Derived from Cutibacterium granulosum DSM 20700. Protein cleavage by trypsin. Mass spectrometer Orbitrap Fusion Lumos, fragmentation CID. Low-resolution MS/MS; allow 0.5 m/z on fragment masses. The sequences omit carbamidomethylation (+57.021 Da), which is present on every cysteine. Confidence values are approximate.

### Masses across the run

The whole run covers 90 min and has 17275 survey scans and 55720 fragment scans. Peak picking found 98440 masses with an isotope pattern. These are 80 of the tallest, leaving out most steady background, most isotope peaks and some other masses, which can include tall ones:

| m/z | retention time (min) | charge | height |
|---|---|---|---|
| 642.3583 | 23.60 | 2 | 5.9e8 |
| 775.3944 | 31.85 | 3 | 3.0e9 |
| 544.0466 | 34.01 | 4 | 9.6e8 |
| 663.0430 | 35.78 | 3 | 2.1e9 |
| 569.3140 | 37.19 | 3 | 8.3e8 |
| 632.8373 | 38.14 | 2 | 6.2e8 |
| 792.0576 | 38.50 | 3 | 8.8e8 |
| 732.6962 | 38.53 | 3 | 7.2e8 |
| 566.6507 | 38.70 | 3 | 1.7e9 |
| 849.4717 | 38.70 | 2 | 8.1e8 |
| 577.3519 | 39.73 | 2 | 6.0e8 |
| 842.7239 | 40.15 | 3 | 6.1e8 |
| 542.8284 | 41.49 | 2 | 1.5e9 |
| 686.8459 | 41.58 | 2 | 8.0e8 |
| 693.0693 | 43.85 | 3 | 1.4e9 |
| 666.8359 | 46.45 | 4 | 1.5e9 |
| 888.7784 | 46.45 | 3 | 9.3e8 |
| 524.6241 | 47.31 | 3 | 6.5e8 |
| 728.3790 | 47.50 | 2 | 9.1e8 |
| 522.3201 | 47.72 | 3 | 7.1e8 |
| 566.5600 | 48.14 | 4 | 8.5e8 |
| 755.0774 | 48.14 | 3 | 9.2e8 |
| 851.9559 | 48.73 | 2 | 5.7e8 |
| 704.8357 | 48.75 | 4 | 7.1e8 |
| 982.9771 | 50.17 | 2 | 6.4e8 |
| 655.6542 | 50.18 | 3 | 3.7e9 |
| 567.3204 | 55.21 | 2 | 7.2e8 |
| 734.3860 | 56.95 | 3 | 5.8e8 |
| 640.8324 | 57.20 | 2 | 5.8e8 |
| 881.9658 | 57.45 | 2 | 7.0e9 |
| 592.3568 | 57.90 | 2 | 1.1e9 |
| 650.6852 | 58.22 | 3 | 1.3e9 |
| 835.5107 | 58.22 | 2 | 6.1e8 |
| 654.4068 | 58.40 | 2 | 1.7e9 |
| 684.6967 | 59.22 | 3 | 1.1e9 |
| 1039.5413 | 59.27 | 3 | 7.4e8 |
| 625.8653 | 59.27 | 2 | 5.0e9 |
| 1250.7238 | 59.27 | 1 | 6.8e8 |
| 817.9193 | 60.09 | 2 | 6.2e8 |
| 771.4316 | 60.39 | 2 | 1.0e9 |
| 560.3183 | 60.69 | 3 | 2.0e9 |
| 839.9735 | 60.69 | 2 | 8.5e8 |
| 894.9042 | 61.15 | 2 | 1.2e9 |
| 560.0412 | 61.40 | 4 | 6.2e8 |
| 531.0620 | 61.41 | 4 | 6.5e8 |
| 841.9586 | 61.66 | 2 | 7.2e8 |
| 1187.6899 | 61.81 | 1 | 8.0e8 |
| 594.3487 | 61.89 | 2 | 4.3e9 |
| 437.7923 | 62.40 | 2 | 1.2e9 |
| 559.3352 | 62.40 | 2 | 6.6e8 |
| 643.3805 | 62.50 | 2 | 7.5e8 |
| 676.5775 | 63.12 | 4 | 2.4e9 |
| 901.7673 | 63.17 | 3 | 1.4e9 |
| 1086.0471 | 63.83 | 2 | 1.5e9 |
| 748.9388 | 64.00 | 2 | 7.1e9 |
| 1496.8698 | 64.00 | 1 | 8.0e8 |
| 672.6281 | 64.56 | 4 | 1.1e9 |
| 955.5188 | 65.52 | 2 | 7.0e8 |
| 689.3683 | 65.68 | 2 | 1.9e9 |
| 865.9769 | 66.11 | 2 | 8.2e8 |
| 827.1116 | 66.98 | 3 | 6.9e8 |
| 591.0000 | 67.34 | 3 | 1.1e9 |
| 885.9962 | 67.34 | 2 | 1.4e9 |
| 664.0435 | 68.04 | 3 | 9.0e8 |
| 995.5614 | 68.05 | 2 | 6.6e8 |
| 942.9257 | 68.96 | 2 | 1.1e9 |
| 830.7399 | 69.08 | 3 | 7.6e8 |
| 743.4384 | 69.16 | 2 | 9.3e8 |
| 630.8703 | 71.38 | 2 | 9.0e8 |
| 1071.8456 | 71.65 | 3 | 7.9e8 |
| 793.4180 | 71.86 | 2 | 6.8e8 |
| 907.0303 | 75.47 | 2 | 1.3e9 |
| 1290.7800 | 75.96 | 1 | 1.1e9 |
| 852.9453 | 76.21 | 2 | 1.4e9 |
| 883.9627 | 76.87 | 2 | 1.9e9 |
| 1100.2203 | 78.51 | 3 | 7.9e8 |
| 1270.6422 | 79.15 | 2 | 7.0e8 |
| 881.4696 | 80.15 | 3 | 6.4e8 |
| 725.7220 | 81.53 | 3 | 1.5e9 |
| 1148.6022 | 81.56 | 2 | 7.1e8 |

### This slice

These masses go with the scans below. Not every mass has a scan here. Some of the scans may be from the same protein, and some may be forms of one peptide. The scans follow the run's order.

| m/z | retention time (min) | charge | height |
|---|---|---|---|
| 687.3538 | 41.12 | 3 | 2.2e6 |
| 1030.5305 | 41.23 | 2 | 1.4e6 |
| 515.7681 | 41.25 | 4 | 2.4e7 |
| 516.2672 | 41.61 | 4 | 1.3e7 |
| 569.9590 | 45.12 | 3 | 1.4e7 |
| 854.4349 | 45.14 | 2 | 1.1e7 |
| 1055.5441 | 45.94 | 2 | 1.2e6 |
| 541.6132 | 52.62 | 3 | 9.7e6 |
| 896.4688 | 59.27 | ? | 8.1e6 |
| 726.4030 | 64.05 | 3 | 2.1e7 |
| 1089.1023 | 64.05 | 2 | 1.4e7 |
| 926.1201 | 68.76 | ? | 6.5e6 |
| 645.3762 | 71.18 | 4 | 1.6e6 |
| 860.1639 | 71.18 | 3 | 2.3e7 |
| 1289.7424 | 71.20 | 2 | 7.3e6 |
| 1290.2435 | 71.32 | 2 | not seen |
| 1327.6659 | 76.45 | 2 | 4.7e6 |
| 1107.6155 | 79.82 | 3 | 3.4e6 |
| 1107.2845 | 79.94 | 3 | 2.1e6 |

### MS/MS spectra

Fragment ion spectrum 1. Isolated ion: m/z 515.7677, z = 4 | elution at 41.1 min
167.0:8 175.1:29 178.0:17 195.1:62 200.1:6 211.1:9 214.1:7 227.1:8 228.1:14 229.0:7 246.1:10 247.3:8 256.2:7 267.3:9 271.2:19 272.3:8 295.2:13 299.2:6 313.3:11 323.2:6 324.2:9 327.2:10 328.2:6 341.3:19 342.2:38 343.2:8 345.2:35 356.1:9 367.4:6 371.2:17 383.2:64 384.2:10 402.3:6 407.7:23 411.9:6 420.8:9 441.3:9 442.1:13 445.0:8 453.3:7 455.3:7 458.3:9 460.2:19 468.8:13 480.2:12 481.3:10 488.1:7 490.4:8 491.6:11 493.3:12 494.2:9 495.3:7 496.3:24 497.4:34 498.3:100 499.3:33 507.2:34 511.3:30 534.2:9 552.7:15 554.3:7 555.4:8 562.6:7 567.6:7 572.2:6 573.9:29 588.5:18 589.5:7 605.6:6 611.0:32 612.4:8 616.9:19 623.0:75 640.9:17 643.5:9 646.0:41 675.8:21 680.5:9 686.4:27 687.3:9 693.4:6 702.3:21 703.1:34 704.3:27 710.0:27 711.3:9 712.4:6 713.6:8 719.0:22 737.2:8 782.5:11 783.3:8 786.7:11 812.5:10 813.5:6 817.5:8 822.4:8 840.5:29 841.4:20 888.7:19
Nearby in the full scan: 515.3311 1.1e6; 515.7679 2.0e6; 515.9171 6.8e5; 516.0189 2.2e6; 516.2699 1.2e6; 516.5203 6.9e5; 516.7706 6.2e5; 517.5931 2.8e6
ID: GHFFVDHPELVASLQHAR - 99%
Source protein: Membrane protein insertase YidC (L860_06760, A0A9X5LT25)
Assignments: 167.0 = a2+, 175.1 = y1+, 195.1 = b2+, 228.1 = y2-H2O+, 246.1 = y2+, 256.2 = y4++, 324.2 = b3-H2O+, 342.2 = b3+, 383.2 = y3+, 384.2 = y3+ iso1, 420.8 = b7++, 493.3 = y4-H2O+, 511.3 = y4+, 611.0 = y11++, 623.0 = y16+++, 693.4 = y6-H2O+, 711.3 = y6+, 719.0 = b13++, 782.5 = y7+, 822.4 = b7-H2O+, 840.5 = b7+, 841.4 = b7+ iso1

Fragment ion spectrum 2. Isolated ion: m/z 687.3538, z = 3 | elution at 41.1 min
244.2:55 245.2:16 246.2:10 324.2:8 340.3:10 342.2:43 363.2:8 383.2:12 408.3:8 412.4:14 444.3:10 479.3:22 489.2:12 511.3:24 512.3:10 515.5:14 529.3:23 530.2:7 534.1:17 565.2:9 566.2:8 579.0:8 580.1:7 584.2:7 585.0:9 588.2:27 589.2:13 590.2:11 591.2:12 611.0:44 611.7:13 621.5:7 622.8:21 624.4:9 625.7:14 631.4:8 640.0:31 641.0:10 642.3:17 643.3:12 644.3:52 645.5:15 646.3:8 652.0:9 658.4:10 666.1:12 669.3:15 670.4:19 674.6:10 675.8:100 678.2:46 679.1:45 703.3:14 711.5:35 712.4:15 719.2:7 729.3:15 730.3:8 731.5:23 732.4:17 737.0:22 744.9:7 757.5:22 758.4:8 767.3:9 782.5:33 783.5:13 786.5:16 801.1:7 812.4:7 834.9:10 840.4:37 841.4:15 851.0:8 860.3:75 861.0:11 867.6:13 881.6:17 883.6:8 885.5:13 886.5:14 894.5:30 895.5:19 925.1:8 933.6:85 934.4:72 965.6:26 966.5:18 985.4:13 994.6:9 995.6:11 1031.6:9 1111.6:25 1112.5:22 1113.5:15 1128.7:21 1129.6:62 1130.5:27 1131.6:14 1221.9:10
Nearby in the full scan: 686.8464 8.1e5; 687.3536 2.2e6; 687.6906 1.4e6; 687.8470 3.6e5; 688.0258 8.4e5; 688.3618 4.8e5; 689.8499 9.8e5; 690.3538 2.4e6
The same neutral mass as scan 1, at another charge and at about the same time. Shared peaks include that scan's b7+, b13++, y2+, y3+, y4+, y6+, y7+ and y11++.
ID: GHFFVDHPELVASLQHAR - 99%
Source protein: Membrane protein insertase YidC (L860_06760, A0A9X5LT25)
Assignments: 246.2 = y2+, 324.2 = b3-H2O+, 342.2 = b3+, 383.2 = y3+, 489.2 = b4+, 511.3 = y4+, 512.3 = y4+ iso1, 611.0 = y11++, 624.4 = y5+, 640.0 = b11++, 711.5 = y6+, 712.4 = y6+ iso1, 719.2 = b13++, 737.0 = y13++, 782.5 = y7+, 783.5 = y7+ iso1, 786.5 = y14++, 812.4 = a7+, 840.4 = b7+, 841.4 = b7+ iso1, 860.3 = y15++, 881.6 = y8+, 933.6 = y16++, 994.6 = y9+

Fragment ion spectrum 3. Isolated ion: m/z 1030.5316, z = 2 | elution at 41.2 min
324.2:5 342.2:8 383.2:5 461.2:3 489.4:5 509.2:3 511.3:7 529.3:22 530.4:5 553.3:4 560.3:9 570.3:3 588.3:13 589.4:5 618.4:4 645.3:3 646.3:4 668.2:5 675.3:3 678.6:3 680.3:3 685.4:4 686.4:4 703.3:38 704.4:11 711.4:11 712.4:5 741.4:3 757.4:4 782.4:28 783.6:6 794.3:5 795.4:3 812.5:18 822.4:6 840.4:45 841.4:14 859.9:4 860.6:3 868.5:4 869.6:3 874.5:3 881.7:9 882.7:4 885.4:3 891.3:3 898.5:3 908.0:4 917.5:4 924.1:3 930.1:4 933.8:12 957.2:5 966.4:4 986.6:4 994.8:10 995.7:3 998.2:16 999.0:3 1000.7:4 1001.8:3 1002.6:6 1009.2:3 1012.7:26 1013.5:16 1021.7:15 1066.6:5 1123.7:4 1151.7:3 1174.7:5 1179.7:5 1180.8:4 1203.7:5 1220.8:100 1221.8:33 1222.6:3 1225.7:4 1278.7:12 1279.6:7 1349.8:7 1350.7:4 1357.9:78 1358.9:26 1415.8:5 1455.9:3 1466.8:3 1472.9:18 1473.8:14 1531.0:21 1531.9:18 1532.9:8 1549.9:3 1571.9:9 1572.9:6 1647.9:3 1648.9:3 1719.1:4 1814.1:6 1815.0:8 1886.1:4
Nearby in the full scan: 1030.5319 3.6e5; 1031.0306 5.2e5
The same neutral mass as scan 1, in a different charge state and at about the same time. Recurring here: scan 1's b3+, b7+, y3+, y4+, y6+ and y7+.
ID: GHFFVDHPELVASLQHAR - 99%
Source protein: Membrane protein insertase YidC (L860_06760, A0A9X5LT25)
Assignments: 324.2 = b3-H2O+, 342.2 = b3+, 383.2 = y3+, 461.2 = a4+, 489.4 = b4+, 511.3 = y4+, 560.3 = a5+, 570.3 = b5-H2O+, 588.3 = b5+, 589.4 = b5+ iso1, 675.3 = a6+, 685.4 = b6-H2O+, 703.3 = b6+, 704.4 = b6+ iso1, 711.4 = y6+, 712.4 = y6+ iso1, 782.4 = y7+, 783.6 = y7+ iso1, 812.5 = a7+, 822.4 = b7-H2O+, 840.4 = b7+, 841.4 = b7+ iso1, 881.7 = y8+, 882.7 = y8+ iso1, 933.8 = y16++, 994.8 = y9+, 995.7 = y9+ iso1, 1021.7 = parent-H2O++, 1066.6 = b9+, 1123.7 = y10+, 1179.7 = b10+, 1180.8 = b10+ iso1, 1203.7 = y11-NH3+, 1220.8 = y11+, 1221.8 = y11+ iso1, 1278.7 = b11+, 1279.6 = b11+ iso1, 1349.8 = b12+, 1350.7 = b12+ iso1, 1357.9 = y12+, 1358.9 = y12+ iso1, 1455.9 = y13-NH3+, 1472.9 = y13+, 1473.8 = y13+ iso1, 1549.9 = b14+, 1571.9 = y14+, 1572.9 = y14+ iso1, 1815.0 = b16+, 1886.1 = b17+

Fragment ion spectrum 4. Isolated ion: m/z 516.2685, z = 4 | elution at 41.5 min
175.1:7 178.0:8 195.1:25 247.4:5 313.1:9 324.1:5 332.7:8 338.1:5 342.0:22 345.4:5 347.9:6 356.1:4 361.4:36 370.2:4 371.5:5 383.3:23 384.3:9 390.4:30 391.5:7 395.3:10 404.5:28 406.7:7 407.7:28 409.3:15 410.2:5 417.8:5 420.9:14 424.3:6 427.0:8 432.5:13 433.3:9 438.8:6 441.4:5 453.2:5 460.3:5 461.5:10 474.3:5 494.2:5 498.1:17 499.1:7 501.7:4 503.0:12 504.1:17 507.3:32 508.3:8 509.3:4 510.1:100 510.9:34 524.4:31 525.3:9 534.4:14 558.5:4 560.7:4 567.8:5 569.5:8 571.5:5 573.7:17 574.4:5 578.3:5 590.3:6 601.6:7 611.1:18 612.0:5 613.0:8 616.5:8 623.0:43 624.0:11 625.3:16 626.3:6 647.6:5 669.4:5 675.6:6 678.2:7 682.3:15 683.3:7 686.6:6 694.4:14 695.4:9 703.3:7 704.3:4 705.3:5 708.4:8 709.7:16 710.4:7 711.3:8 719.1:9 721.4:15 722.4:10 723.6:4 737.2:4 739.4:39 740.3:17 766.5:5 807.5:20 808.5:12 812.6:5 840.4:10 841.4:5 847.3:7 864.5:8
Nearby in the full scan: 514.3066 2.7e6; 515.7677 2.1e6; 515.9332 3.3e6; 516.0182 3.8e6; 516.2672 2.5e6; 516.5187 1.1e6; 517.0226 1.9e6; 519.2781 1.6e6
ID: GHFFVDHPELVASLQHAR via the M+2 peak - 99%
Source protein: Membrane protein insertase YidC (L860_06760, A0A9X5LT25)
Assignments: 175.1 = y1+, 195.1 = b2+, 342.0 = b3+, 383.3 = y3+, 407.7 = y11+++, 420.9 = b7++, 498.1 = y9++, 573.7 = y15+++, 611.1 = y11++, 623.0 = y16+++, 703.3 = b6+, 711.3 = y6+, 719.1 = b13++, 840.4 = b7+, 841.4 = b7+ iso1

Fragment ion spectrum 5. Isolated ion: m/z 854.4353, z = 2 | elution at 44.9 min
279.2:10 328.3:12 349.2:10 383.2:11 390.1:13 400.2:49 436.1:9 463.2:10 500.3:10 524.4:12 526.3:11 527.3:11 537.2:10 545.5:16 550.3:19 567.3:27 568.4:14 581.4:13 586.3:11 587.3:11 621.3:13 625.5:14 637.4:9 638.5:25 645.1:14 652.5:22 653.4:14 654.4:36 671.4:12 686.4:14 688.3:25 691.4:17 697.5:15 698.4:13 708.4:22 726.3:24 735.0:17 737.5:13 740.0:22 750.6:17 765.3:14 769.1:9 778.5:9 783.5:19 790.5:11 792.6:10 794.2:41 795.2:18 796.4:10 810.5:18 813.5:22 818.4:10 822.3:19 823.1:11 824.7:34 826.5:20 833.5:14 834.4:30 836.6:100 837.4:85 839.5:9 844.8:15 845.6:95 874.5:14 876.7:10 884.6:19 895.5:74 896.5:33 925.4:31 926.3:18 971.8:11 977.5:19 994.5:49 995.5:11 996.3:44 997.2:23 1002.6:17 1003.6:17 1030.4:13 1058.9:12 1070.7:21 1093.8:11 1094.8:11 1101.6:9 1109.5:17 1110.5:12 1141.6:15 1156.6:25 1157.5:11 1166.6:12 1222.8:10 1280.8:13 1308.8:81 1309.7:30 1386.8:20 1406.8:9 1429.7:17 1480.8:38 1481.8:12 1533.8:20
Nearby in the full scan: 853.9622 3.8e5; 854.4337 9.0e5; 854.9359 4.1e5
ID: ARGDSQVVASVAGGMFR - 99%
Source protein: Protoporphyrinogen oxidase (L860_00435, A0A9X5LUH0)
Assignments: 383.2 = b4-NH3+, 400.2 = b4+, 550.3 = y5-NH3+, 567.3 = y5+, 587.3 = a6+, 638.5 = y6+, 686.4 = a7+, 697.5 = b7-NH3+, 737.5 = y7+, 813.5 = b8+, 824.7 = y8+, 845.6 = parent-H2O++, 884.6 = b9+, 895.5 = y9+, 896.5 = y9+ iso1, 994.5 = y10+, 995.5 = y10+ iso1, 1070.7 = b11+, 1141.6 = b12+, 1308.8 = y13+, 1309.7 = y13+ iso1, 1386.8 = b15+, 1480.8 = y15+, 1481.8 = y15+ iso1, 1533.8 = b16+

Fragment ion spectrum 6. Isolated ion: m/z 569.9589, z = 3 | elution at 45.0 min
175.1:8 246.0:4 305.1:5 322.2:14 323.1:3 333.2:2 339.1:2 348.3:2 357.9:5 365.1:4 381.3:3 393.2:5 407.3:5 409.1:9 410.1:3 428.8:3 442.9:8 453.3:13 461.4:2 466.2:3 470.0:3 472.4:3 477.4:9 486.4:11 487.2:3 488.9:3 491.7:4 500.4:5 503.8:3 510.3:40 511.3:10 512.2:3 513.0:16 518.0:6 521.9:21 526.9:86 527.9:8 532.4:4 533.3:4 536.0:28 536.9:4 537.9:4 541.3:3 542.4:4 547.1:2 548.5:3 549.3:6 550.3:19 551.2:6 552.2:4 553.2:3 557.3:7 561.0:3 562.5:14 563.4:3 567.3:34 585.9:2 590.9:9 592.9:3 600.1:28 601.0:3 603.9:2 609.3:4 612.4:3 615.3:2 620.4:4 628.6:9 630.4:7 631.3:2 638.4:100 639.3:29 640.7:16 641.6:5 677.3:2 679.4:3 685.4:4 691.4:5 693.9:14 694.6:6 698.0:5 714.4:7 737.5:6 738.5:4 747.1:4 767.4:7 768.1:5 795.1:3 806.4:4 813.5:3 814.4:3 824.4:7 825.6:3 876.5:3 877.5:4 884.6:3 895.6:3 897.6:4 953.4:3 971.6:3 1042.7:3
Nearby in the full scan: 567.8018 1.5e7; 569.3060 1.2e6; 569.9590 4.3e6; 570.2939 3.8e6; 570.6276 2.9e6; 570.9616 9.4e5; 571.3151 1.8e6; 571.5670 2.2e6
Same neutral mass as scan 5, at another charge and at about the same time. Recurring here: scan 5's b8+, y5+, y6+, y8+ and y9+.
ID: ARGDSQVVASVAGGMFR - 99%
Source protein: Protoporphyrinogen oxidase (L860_00435, A0A9X5LUH0)
Assignments: 175.1 = y1+, 322.2 = y2+, 442.9 = b9++, 453.3 = y3+, 477.4 = b10-H2O++, 486.4 = b10++, 510.3 = y4+, 511.3 = y4+ iso1, 526.9 = b11-H2O++, 536.0 = b11++, 550.3 = y5-NH3+, 551.2 = y5-NH3+ iso1, 562.5 = b12-H2O++, 567.3 = y5+, 590.9 = b13-H2O++, 600.1 = b13++, 615.3 = b6+, 628.6 = b14++, 638.4 = y6+, 639.3 = y6+ iso1, 693.9 = b15++, 714.4 = b7+, 813.5 = b8+, 824.4 = y8+, 825.6 = y8+ iso1, 895.6 = y9+, 971.6 = b10+

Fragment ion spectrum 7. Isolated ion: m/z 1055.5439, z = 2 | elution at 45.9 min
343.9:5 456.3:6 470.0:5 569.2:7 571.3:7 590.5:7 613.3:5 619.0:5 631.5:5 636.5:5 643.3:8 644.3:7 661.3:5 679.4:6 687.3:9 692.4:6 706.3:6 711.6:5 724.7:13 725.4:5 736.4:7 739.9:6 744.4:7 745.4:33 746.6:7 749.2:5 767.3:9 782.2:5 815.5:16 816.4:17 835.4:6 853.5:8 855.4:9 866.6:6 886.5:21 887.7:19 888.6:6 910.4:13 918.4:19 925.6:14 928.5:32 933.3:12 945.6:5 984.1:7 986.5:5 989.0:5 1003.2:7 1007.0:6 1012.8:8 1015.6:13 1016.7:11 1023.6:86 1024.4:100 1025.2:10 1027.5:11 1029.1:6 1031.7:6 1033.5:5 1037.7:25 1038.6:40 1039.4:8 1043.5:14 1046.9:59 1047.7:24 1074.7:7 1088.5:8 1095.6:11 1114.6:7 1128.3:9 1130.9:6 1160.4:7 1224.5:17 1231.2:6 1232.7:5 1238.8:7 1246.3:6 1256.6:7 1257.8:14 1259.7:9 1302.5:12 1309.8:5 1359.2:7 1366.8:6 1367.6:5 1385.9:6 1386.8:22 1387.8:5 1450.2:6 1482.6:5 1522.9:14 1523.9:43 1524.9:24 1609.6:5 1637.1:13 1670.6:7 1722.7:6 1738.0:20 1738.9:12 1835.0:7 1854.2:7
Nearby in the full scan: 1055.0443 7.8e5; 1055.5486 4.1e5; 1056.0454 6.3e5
ID: M[+15.9949]PQTLHEQ[+0.9840]IEAAGGQILTR - 85%
Source protein: Protoporphyrinogen oxidase (L860_00435, A0A9X5LUH0)
Assignments: 456.3 = b4-H2O+, 687.3 = y6+, 744.4 = y7+, 815.5 = y8+, 835.4 = b7-H2O+, 853.5 = b7+, 886.5 = y9+, 1015.6 = y10+, 1046.9 = parent-H2O++, 1095.6 = b9+, 1224.5 = b10+, 1257.8 = y12+, 1366.8 = b12+, 1386.8 = y13+, 1387.8 = y13+ iso1, 1523.9 = y14+, 1524.9 = y14+ iso1, 1637.1 = y15+, 1738.0 = y16+, 1738.9 = y16+ iso1, 1835.0 = b17+

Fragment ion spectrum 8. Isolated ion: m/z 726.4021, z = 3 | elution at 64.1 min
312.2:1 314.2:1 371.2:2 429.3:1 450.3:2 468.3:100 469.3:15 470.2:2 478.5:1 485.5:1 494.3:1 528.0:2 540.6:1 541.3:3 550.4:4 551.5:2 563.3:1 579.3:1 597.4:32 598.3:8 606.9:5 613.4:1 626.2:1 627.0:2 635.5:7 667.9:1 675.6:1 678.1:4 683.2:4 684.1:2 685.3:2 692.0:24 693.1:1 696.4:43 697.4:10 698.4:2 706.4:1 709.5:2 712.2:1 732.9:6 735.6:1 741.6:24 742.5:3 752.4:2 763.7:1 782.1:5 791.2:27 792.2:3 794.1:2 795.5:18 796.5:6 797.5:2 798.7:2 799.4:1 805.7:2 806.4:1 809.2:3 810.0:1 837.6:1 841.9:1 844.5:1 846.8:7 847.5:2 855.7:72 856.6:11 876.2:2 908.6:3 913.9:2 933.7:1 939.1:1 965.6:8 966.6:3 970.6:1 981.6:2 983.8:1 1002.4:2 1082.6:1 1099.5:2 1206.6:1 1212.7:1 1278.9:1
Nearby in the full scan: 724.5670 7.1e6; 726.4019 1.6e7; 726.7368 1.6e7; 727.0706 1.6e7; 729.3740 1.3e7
ID: RPDTSQLATELGLVVEPPVR - 99%
Source protein: Protoporphyrinogen oxidase (L860_00435, A0A9X5LUH0)
Assignments: 371.2 = y3+, 450.3 = y4-H2O+, 468.3 = y4+, 469.3 = y4+ iso1, 541.3 = b10-H2O++, 550.4 = b10++, 597.4 = y5+, 598.3 = y5+ iso1, 606.9 = b11++, 635.5 = b12++, 692.0 = b13++, 696.4 = y6+, 697.4 = y6+ iso1, 741.6 = b14++, 782.1 = b15-H2O++, 791.2 = b15++, 795.5 = y7+, 796.5 = y7+ iso1, 855.7 = b16++, 908.6 = y8+, 965.6 = y9+, 966.6 = y9+ iso1

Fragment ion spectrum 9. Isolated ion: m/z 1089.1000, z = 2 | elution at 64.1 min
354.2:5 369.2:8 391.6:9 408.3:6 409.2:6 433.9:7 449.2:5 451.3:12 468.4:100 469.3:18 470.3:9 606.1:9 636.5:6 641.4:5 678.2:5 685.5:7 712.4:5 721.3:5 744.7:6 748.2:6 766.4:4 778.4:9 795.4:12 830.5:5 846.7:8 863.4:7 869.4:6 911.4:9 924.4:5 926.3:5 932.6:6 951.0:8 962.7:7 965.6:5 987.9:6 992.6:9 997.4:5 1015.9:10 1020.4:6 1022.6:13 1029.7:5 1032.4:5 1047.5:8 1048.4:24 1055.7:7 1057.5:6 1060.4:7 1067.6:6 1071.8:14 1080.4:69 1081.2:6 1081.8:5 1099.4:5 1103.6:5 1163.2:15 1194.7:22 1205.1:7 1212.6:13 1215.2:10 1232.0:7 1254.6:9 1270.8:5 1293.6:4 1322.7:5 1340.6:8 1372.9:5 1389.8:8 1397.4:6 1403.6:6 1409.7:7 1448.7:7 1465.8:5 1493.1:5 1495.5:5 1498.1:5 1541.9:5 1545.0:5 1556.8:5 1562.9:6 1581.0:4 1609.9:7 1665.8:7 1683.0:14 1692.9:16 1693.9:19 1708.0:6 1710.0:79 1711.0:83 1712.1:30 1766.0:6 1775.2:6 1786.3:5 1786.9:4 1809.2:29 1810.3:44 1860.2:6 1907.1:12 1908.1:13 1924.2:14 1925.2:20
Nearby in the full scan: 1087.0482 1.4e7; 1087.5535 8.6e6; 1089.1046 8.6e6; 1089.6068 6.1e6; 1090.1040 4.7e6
The same neutral mass as scan 8, in a different charge state and at about the same time. Shared peaks include scan 8's y4+, y7+ and y9+.
ID: RPDTSQLATELGLVVEPPVR - 99%
Source protein: Protoporphyrinogen oxidase (L860_00435, A0A9X5LUH0)
Assignments: 354.2 = y3-NH3+, 369.2 = b3+, 451.3 = y4-NH3+, 468.4 = y4+, 469.3 = y4+ iso1, 685.5 = b6+, 778.4 = y7-NH3+, 795.4 = y7+, 869.4 = b8+, 962.7 = y18++, 965.6 = y9+, 1080.4 = parent-H2O++, 1194.7 = b11-H2O+, 1212.6 = b11+, 1493.1 = y14+, 1562.9 = b15-H2O+, 1581.0 = b15+, 1692.9 = b16-NH3+, 1693.9 = b16-NH3+ iso1, 1708.0 = y16+, 1710.0 = b16+, 1711.0 = b16+ iso1, 1809.2 = y17+, 1907.1 = y18-NH3+, 1908.1 = y18-NH3+ iso1, 1924.2 = y18+, 1925.2 = y18+ iso1

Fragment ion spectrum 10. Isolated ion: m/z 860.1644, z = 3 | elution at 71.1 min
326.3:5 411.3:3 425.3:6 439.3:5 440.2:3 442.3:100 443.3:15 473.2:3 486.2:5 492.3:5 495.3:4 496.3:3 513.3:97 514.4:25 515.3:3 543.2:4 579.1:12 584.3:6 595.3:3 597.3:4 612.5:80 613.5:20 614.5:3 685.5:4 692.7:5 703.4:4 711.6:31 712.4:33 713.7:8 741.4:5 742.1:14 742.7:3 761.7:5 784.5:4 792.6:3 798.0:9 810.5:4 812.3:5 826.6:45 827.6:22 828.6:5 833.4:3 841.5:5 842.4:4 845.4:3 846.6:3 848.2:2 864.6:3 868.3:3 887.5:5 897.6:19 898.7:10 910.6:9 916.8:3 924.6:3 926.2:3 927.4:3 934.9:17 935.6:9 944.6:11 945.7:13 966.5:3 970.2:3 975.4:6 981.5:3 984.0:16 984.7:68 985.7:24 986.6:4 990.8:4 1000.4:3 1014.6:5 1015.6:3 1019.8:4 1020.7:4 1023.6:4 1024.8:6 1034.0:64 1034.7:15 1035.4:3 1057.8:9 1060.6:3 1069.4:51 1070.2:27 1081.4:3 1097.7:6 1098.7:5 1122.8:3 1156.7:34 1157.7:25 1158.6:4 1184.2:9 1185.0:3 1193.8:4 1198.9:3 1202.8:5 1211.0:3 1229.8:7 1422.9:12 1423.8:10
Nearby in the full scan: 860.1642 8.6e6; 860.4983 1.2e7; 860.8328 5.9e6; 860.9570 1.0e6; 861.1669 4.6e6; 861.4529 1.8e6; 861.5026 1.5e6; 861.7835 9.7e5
ID: LVGPIAGGIHAAVPDLLSADVVAPGLR - 99%
Source protein: Protoporphyrinogen oxidase (L860_00435, A0A9X5LUH0)
Assignments: 425.3 = y4-NH3+, 442.3 = y4+, 443.3 = y4+ iso1, 513.3 = y5+, 514.4 = y5+ iso1, 579.1 = b13++, 612.5 = y6+, 613.5 = y6+ iso1, 711.6 = y7+, 712.4 = y14++, 761.7 = y15++, 798.0 = b17++, 826.6 = y8+, 827.6 = y8+ iso1, 841.5 = b18++, 897.6 = y9+, 898.7 = y9+ iso1, 934.9 = b20++, 984.0 = b21++, 984.7 = y10+, 985.7 = y10+ iso1, 1014.6 = y21++, 1034.0 = b22++, 1057.8 = b12+, 1069.4 = b23++, 1156.7 = b13+, 1157.7 = b13+ iso1, 1202.8 = b26++, 1211.0 = y12+, 1422.9 = y14+, 1423.8 = y14+ iso1

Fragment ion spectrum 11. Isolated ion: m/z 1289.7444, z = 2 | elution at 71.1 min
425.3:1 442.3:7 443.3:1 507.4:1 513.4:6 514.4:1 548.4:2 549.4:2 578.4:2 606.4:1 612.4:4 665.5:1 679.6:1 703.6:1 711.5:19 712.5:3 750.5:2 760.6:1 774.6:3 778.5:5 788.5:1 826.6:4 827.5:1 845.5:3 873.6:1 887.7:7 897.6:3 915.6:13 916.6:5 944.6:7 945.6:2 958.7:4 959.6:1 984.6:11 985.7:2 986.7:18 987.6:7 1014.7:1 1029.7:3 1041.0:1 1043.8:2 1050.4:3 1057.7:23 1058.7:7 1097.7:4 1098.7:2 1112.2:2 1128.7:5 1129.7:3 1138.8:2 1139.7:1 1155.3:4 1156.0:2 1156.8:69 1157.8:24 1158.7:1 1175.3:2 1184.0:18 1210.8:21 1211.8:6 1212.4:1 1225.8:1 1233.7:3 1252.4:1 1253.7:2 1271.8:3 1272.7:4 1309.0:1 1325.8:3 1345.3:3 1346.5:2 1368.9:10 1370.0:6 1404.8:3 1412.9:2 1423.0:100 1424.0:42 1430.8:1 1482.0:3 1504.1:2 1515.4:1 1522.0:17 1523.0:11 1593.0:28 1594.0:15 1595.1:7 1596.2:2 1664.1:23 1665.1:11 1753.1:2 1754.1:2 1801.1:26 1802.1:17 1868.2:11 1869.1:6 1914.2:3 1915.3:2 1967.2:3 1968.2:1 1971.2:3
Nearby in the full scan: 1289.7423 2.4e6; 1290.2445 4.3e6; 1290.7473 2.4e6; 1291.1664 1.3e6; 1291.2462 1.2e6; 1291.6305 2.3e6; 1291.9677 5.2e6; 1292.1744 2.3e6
The same neutral mass as scan 10, at another charge and at about the same time. The peaks in common include scan 10's y4+, y5+, y6+, y7+, y8+, y10+, y12+ and y14+.
ID: LVGPIAGGIHAAVPDLLSADVVAPGLR - 99%
Source protein: Protoporphyrinogen oxidase (L860_00435, A0A9X5LUH0)
Assignments: 442.3 = y4+, 443.3 = y4+ iso1, 513.4 = y5+, 514.4 = y5+ iso1, 612.4 = y6+, 711.5 = y7+, 712.5 = y7+ iso1, 778.5 = b9+, 826.6 = y8+, 827.5 = y8+ iso1, 887.7 = a10+, 915.6 = b10+, 916.6 = b10+ iso1, 958.7 = a11+, 984.6 = y10+, 985.7 = y10+ iso1, 986.7 = b11+, 987.6 = b11+ iso1, 1029.7 = a12+, 1050.4 = y22++, 1057.7 = b12+, 1058.7 = b12+ iso1, 1097.7 = y11+, 1098.7 = y11+ iso1, 1128.7 = a13+, 1155.3 = y24++, 1156.8 = b13+, 1157.8 = b13+ iso1, 1184.0 = y25++, 1210.8 = y12+, 1211.8 = y12+ iso1, 1325.8 = y13+, 1368.9 = b15+, 1370.0 = b15+ iso1, 1404.8 = y14-H2O+, 1423.0 = y14+, 1424.0 = y14+ iso1, 1482.0 = b16+, 1522.0 = y15+, 1523.0 = y15+ iso1, 1593.0 = y16+, 1594.0 = y16+ iso1, 1595.1 = b17+, 1596.2 = b17+ iso1, 1664.1 = y17+, 1665.1 = y17+ iso1, 1753.1 = b19+, 1754.1 = b19+ iso1, 1801.1 = y18+, 1802.1 = y18+ iso1, 1868.2 = b20+, 1869.1 = b20+ iso1, 1914.2 = y19+, 1915.3 = y19+ iso1, 1967.2 = b21+, 1968.2 = b21+ iso1, 1971.2 = y20+

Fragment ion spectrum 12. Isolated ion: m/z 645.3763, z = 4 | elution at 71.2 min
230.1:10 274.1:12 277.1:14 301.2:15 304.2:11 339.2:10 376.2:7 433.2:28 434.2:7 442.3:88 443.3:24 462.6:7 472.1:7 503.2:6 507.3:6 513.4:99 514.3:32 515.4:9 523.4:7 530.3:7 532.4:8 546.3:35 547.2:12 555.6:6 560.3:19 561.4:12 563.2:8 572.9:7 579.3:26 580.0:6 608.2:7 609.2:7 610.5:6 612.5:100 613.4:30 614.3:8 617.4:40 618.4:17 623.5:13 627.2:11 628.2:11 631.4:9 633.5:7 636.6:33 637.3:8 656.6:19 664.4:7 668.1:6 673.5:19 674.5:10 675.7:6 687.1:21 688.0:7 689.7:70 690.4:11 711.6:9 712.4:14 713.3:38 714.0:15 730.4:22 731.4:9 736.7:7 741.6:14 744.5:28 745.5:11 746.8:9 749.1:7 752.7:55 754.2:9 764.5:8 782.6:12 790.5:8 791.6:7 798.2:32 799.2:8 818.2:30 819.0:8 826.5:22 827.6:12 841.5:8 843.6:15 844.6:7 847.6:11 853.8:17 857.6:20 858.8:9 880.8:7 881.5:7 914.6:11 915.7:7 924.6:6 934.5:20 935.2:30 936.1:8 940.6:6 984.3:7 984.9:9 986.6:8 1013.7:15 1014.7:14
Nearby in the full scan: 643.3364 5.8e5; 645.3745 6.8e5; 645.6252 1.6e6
The same neutral mass as scan 11, in a different charge state and at about the same time. Recurring here: that scan's b11+, y4+, y5+, y6+, y7+ and y8+.
ID: LVGPIAGGIHAAVPDLLSADVVAPGLR - 99%
Source protein: Protoporphyrinogen oxidase (L860_00435, A0A9X5LUH0)
Assignments: 442.3 = y4+, 443.3 = y4+ iso1, 513.4 = y5+, 514.3 = y5+ iso1, 612.5 = y6+, 613.4 = y6+ iso1, 711.6 = y7+, 741.6 = b16++, 798.2 = b17++, 826.5 = y8+, 827.6 = y8+ iso1, 841.5 = b18++, 934.5 = b20++, 986.6 = b11+

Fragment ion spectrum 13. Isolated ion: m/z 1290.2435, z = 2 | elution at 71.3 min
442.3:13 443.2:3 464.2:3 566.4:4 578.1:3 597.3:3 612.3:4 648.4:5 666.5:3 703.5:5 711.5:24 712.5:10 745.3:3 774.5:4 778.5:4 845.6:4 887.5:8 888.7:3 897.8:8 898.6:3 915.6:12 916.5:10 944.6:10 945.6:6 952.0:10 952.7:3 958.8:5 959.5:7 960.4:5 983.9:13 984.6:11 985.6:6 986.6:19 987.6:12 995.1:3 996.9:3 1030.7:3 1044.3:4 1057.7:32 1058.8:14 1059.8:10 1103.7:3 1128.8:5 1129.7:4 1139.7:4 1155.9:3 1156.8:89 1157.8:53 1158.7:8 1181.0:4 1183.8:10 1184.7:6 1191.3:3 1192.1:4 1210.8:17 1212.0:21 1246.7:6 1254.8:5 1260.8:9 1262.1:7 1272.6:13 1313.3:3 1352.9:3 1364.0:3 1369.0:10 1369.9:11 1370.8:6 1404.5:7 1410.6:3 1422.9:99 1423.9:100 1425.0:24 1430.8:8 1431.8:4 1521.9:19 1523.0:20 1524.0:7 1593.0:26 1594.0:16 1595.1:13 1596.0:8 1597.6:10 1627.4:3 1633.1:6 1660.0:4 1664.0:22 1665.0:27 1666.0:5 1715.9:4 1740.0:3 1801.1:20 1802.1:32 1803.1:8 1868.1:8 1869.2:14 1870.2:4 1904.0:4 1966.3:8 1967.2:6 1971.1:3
ID: LVGPIAGGIHAAVPDLLSADVVAPGLR via the M+1 peak - 99%
Source protein: Protoporphyrinogen oxidase (L860_00435, A0A9X5LUH0)
Assignments: 442.3 = y4+, 443.2 = y4+ iso1, 711.5 = y7+, 712.5 = y7+ iso1, 778.5 = b9+, 915.6 = b10+, 958.8 = a11+, 984.6 = y10+, 985.6 = y10+ iso1, 986.6 = b11+, 987.6 = b11+ iso1, 1057.7 = b12+, 1058.8 = b12+ iso1, 1128.8 = a13+, 1156.8 = b13+, 1157.8 = b13+ iso1, 1183.8 = y25++, 1210.8 = y12+, 1422.9 = y14+, 1423.9 = y14+ iso1, 1521.9 = y15+, 1523.0 = y15+ iso1, 1593.0 = y16+, 1594.0 = y16+ iso1, 1664.0 = y17+, 1801.1 = y18+, 1868.1 = b20+, 1967.2 = b21+

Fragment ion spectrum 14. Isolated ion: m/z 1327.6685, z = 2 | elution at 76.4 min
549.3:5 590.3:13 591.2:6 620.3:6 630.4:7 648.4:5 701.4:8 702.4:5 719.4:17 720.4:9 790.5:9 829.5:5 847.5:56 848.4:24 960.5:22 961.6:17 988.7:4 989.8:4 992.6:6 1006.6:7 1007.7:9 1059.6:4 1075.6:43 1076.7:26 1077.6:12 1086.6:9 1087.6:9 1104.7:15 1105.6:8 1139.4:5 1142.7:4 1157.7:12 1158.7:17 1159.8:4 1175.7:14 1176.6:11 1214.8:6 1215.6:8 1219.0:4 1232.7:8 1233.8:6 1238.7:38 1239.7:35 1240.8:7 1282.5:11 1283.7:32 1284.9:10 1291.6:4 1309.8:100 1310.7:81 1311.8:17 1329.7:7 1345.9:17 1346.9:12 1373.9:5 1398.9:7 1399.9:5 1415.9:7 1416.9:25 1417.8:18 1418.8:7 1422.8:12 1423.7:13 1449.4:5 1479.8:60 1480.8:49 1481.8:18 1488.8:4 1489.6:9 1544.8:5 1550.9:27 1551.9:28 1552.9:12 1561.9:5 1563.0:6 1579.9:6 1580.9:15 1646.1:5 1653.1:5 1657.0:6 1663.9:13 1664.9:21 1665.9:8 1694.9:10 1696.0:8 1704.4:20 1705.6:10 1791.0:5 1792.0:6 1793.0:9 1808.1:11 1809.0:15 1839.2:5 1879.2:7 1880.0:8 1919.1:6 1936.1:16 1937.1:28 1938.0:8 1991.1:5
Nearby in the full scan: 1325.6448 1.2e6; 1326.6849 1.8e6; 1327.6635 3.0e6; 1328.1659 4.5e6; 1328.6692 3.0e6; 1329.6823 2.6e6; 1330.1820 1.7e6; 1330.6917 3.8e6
ID: GYTGGLVAGSQLAGIAYDIGAEGWATR - 99%
Source protein: Protoporphyrinogen oxidase (L860_00435, A0A9X5LUH0)
Assignments: 549.3 = b6+, 590.3 = y5+, 591.2 = y5+ iso1, 630.4 = b7-H2O+, 648.4 = b7+, 701.4 = b8-H2O+ or y6-H2O+, 719.4 = y6+ or b8+, 790.5 = y7+, 829.5 = y8-H2O+, 847.5 = y8+, 848.4 = y8+ iso1, 960.5 = y9+, 961.6 = y9+ iso1, 1075.6 = y10+, 1086.6 = b12-H2O+, 1087.6 = b12-NH3+, 1104.7 = b12+, 1105.6 = b12+ iso1, 1157.7 = b13-H2O+, 1158.7 = b13-NH3+, 1159.8 = b13-NH3+ iso1, 1175.7 = b13+, 1176.6 = b13+ iso1, 1214.8 = b14-H2O+, 1232.7 = b14+, 1233.8 = b14+ iso1, 1238.7 = y11+, 1239.7 = y11+ iso1, 1291.6 = y12-H2O+, 1309.8 = y12+, 1310.7 = y12+ iso1, 1345.9 = b15+, 1346.9 = b15+ iso1, 1398.9 = b16-H2O+, 1416.9 = b16+, 1417.8 = b16+ iso1, 1422.8 = y13+, 1423.7 = y13+ iso1, 1479.8 = y14+, 1480.8 = y14+ iso1, 1550.9 = y15+, 1551.9 = a17+, 1561.9 = b17-H2O+, 1563.0 = b17-NH3+, 1579.9 = b17+, 1663.9 = y16+, 1694.9 = b18+, 1696.0 = b18+ iso1, 1791.0 = b19-NH3+, 1808.1 = b19+, 1809.0 = b19+ iso1, 1879.2 = y18+, 1880.0 = y18+ iso1, 1936.1 = y19+ or b21+

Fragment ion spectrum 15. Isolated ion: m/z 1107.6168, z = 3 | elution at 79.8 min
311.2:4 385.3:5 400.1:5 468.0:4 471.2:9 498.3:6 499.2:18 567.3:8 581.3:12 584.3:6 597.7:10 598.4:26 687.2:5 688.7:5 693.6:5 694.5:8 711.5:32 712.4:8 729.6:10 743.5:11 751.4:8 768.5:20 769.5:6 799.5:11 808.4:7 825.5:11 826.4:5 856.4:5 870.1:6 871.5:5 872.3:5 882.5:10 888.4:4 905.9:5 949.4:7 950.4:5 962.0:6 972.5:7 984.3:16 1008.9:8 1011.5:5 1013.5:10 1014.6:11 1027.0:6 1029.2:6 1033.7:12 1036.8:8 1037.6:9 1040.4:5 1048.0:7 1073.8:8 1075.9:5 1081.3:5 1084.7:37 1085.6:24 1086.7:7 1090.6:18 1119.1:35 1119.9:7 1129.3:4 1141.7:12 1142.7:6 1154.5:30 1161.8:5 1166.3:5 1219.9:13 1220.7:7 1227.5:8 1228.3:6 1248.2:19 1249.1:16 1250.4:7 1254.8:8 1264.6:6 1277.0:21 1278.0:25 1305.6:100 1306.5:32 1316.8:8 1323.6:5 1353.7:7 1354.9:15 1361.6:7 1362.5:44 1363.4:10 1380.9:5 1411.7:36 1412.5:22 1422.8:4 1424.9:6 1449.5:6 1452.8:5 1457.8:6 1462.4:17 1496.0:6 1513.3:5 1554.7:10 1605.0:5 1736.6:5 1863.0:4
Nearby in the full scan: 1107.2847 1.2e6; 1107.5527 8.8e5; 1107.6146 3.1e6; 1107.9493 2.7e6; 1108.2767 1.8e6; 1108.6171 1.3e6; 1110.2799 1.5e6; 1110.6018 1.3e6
ID: NVDAVVIGGGMAGLVAAWQLTQ[+0.9840]AGLKPVLVESR - 35% or NVDAVVIGGGMAGLVAAWQ[+0.9840]LTQAGLKPVLVESR - 25% or NVDAVVIGGGMAGLVAAWQLTQAGLKPVLVESR via the M+1 peak - 25%
A deamidated peptide is hard to tell from a heavier isotope of the unmodified one.
Source protein: Protoporphyrinogen oxidase (L860_00435, A0A9X5LUH0)
Assignments (first sequence): 311.2 = b3-H2O+, 499.2 = b5+, 581.3 = b6-NH3+, 598.4 = b6+, 693.6 = b7-H2O+, 694.5 = b7-NH3+, 711.5 = b7+, 712.4 = b7+ iso1, 751.4 = b8-NH3+, 768.5 = b8+, 769.5 = b8+ iso1, 799.5 = y7+, 825.5 = b9+, 826.4 = b9+ iso1, 882.5 = b10+, 962.0 = b20++, 1013.5 = b11+, 1036.8 = y31+++, 1084.7 = b12+, 1085.6 = b12+ iso1, 1090.6 = y20++, 1119.1 = y21++, 1141.7 = b13+, 1142.7 = b13+ iso1, 1154.5 = y22++, 1254.8 = b14+, 1277.0 = y25++, 1305.6 = y26++, 1362.5 = y27++, 1380.9 = y13-H2O+, 1411.7 = y28++, 1424.9 = b16+, 1496.0 = b17+, 1554.7 = y31++

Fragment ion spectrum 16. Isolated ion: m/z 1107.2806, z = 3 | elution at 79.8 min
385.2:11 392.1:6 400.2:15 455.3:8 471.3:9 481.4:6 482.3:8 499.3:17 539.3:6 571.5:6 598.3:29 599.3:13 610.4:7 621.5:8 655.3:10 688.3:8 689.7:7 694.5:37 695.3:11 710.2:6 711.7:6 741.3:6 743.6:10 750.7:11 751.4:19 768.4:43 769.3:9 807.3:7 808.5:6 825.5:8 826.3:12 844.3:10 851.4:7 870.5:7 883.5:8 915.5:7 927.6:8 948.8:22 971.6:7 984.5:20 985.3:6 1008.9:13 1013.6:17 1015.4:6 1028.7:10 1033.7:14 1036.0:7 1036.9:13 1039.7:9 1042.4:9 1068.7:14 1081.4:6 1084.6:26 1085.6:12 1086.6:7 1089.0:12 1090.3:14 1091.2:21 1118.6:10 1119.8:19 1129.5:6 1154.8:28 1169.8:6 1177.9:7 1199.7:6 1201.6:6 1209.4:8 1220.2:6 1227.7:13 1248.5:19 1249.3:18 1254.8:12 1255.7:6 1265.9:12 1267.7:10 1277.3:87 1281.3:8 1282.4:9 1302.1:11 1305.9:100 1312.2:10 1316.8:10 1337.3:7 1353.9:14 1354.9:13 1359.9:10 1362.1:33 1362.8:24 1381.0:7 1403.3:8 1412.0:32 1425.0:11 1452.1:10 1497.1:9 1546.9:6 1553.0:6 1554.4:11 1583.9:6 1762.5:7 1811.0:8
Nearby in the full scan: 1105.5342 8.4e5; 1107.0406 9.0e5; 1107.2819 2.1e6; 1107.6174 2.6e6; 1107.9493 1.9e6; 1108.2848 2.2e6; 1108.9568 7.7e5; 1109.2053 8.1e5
ID: NVDAVVIGGGMAGLVAAWQLTQAGLKPVLVESR - 90%
Source protein: Protoporphyrinogen oxidase (L860_00435, A0A9X5LUH0)
Assignments: 400.2 = b4+, 471.3 = a5+, 482.3 = b5-NH3+, 499.3 = b5+, 598.3 = b6+, 599.3 = b6+ iso1, 694.5 = b7-NH3+, 695.3 = b7-NH3+ iso1, 751.4 = b8-NH3+, 768.4 = b8+, 769.3 = b8+ iso1, 825.5 = b9+, 927.6 = y8+, 948.8 = y17++, 984.5 = y18++, 1013.6 = b11+, 1033.7 = y19++, 1084.6 = b12+, 1085.6 = b12+ iso1, 1090.3 = y20++, 1118.6 = y21++, 1248.5 = y24++, 1254.8 = b14+, 1255.7 = b14+ iso1, 1267.7 = y25-H2O++, 1353.9 = b15+, 1354.9 = b15+ iso1, 1362.1 = y27++

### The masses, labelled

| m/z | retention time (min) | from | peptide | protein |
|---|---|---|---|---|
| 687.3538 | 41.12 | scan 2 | GHFFVDHPELVASLQHAR | Membrane protein insertase YidC (A0A9X5LT25) |
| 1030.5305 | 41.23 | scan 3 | GHFFVDHPELVASLQHAR | Membrane protein insertase YidC (A0A9X5LT25) |
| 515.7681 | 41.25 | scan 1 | GHFFVDHPELVASLQHAR | Membrane protein insertase YidC (A0A9X5LT25) |
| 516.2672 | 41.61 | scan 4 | GHFFVDHPELVASLQHAR via the M+2 peak | Membrane protein insertase YidC (A0A9X5LT25) |
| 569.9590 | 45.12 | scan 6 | ARGDSQVVASVAGGMFR | Protoporphyrinogen oxidase (A0A9X5LUH0) |
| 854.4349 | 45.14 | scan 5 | ARGDSQVVASVAGGMFR | Protoporphyrinogen oxidase (A0A9X5LUH0) |
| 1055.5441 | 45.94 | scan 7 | M[+15.9949]PQTLHEQ[+0.9840]IEAAGGQILTR | Protoporphyrinogen oxidase (A0A9X5LUH0) |
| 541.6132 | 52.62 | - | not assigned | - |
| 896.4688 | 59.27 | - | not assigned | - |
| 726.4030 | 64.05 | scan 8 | RPDTSQLATELGLVVEPPVR | Protoporphyrinogen oxidase (A0A9X5LUH0) |
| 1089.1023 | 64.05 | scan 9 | RPDTSQLATELGLVVEPPVR | Protoporphyrinogen oxidase (A0A9X5LUH0) |
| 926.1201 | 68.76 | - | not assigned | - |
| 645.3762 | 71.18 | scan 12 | LVGPIAGGIHAAVPDLLSADVVAPGLR | Protoporphyrinogen oxidase (A0A9X5LUH0) |
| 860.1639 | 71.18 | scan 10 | LVGPIAGGIHAAVPDLLSADVVAPGLR | Protoporphyrinogen oxidase (A0A9X5LUH0) |
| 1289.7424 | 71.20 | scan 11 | LVGPIAGGIHAAVPDLLSADVVAPGLR | Protoporphyrinogen oxidase (A0A9X5LUH0) |
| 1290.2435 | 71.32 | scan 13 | LVGPIAGGIHAAVPDLLSADVVAPGLR via the M+1 peak | Protoporphyrinogen oxidase (A0A9X5LUH0) |
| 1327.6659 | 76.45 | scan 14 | GYTGGLVAGSQLAGIAYDIGAEGWATR | Protoporphyrinogen oxidase (A0A9X5LUH0) |
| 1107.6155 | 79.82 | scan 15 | NVDAVVIGGGMAGLVAAWQLTQ[+0.9840]AGLKPVLVESR (uncertain) | Protoporphyrinogen oxidase (A0A9X5LUH0) |
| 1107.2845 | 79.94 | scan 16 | NVDAVVIGGGMAGLVAAWQLTQAGLKPVLVESR | Protoporphyrinogen oxidase (A0A9X5LUH0) |

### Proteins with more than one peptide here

- Scans 5, 6, 7, 8, 9, 10, 11, 12, 13, 14, 15 and 16: 6 peptides of Protoporphyrinogen oxidase (L860_00435, A0A9X5LUH0). These scans cover residues 3-82, 157-183 and 202-237 of its 493 residues.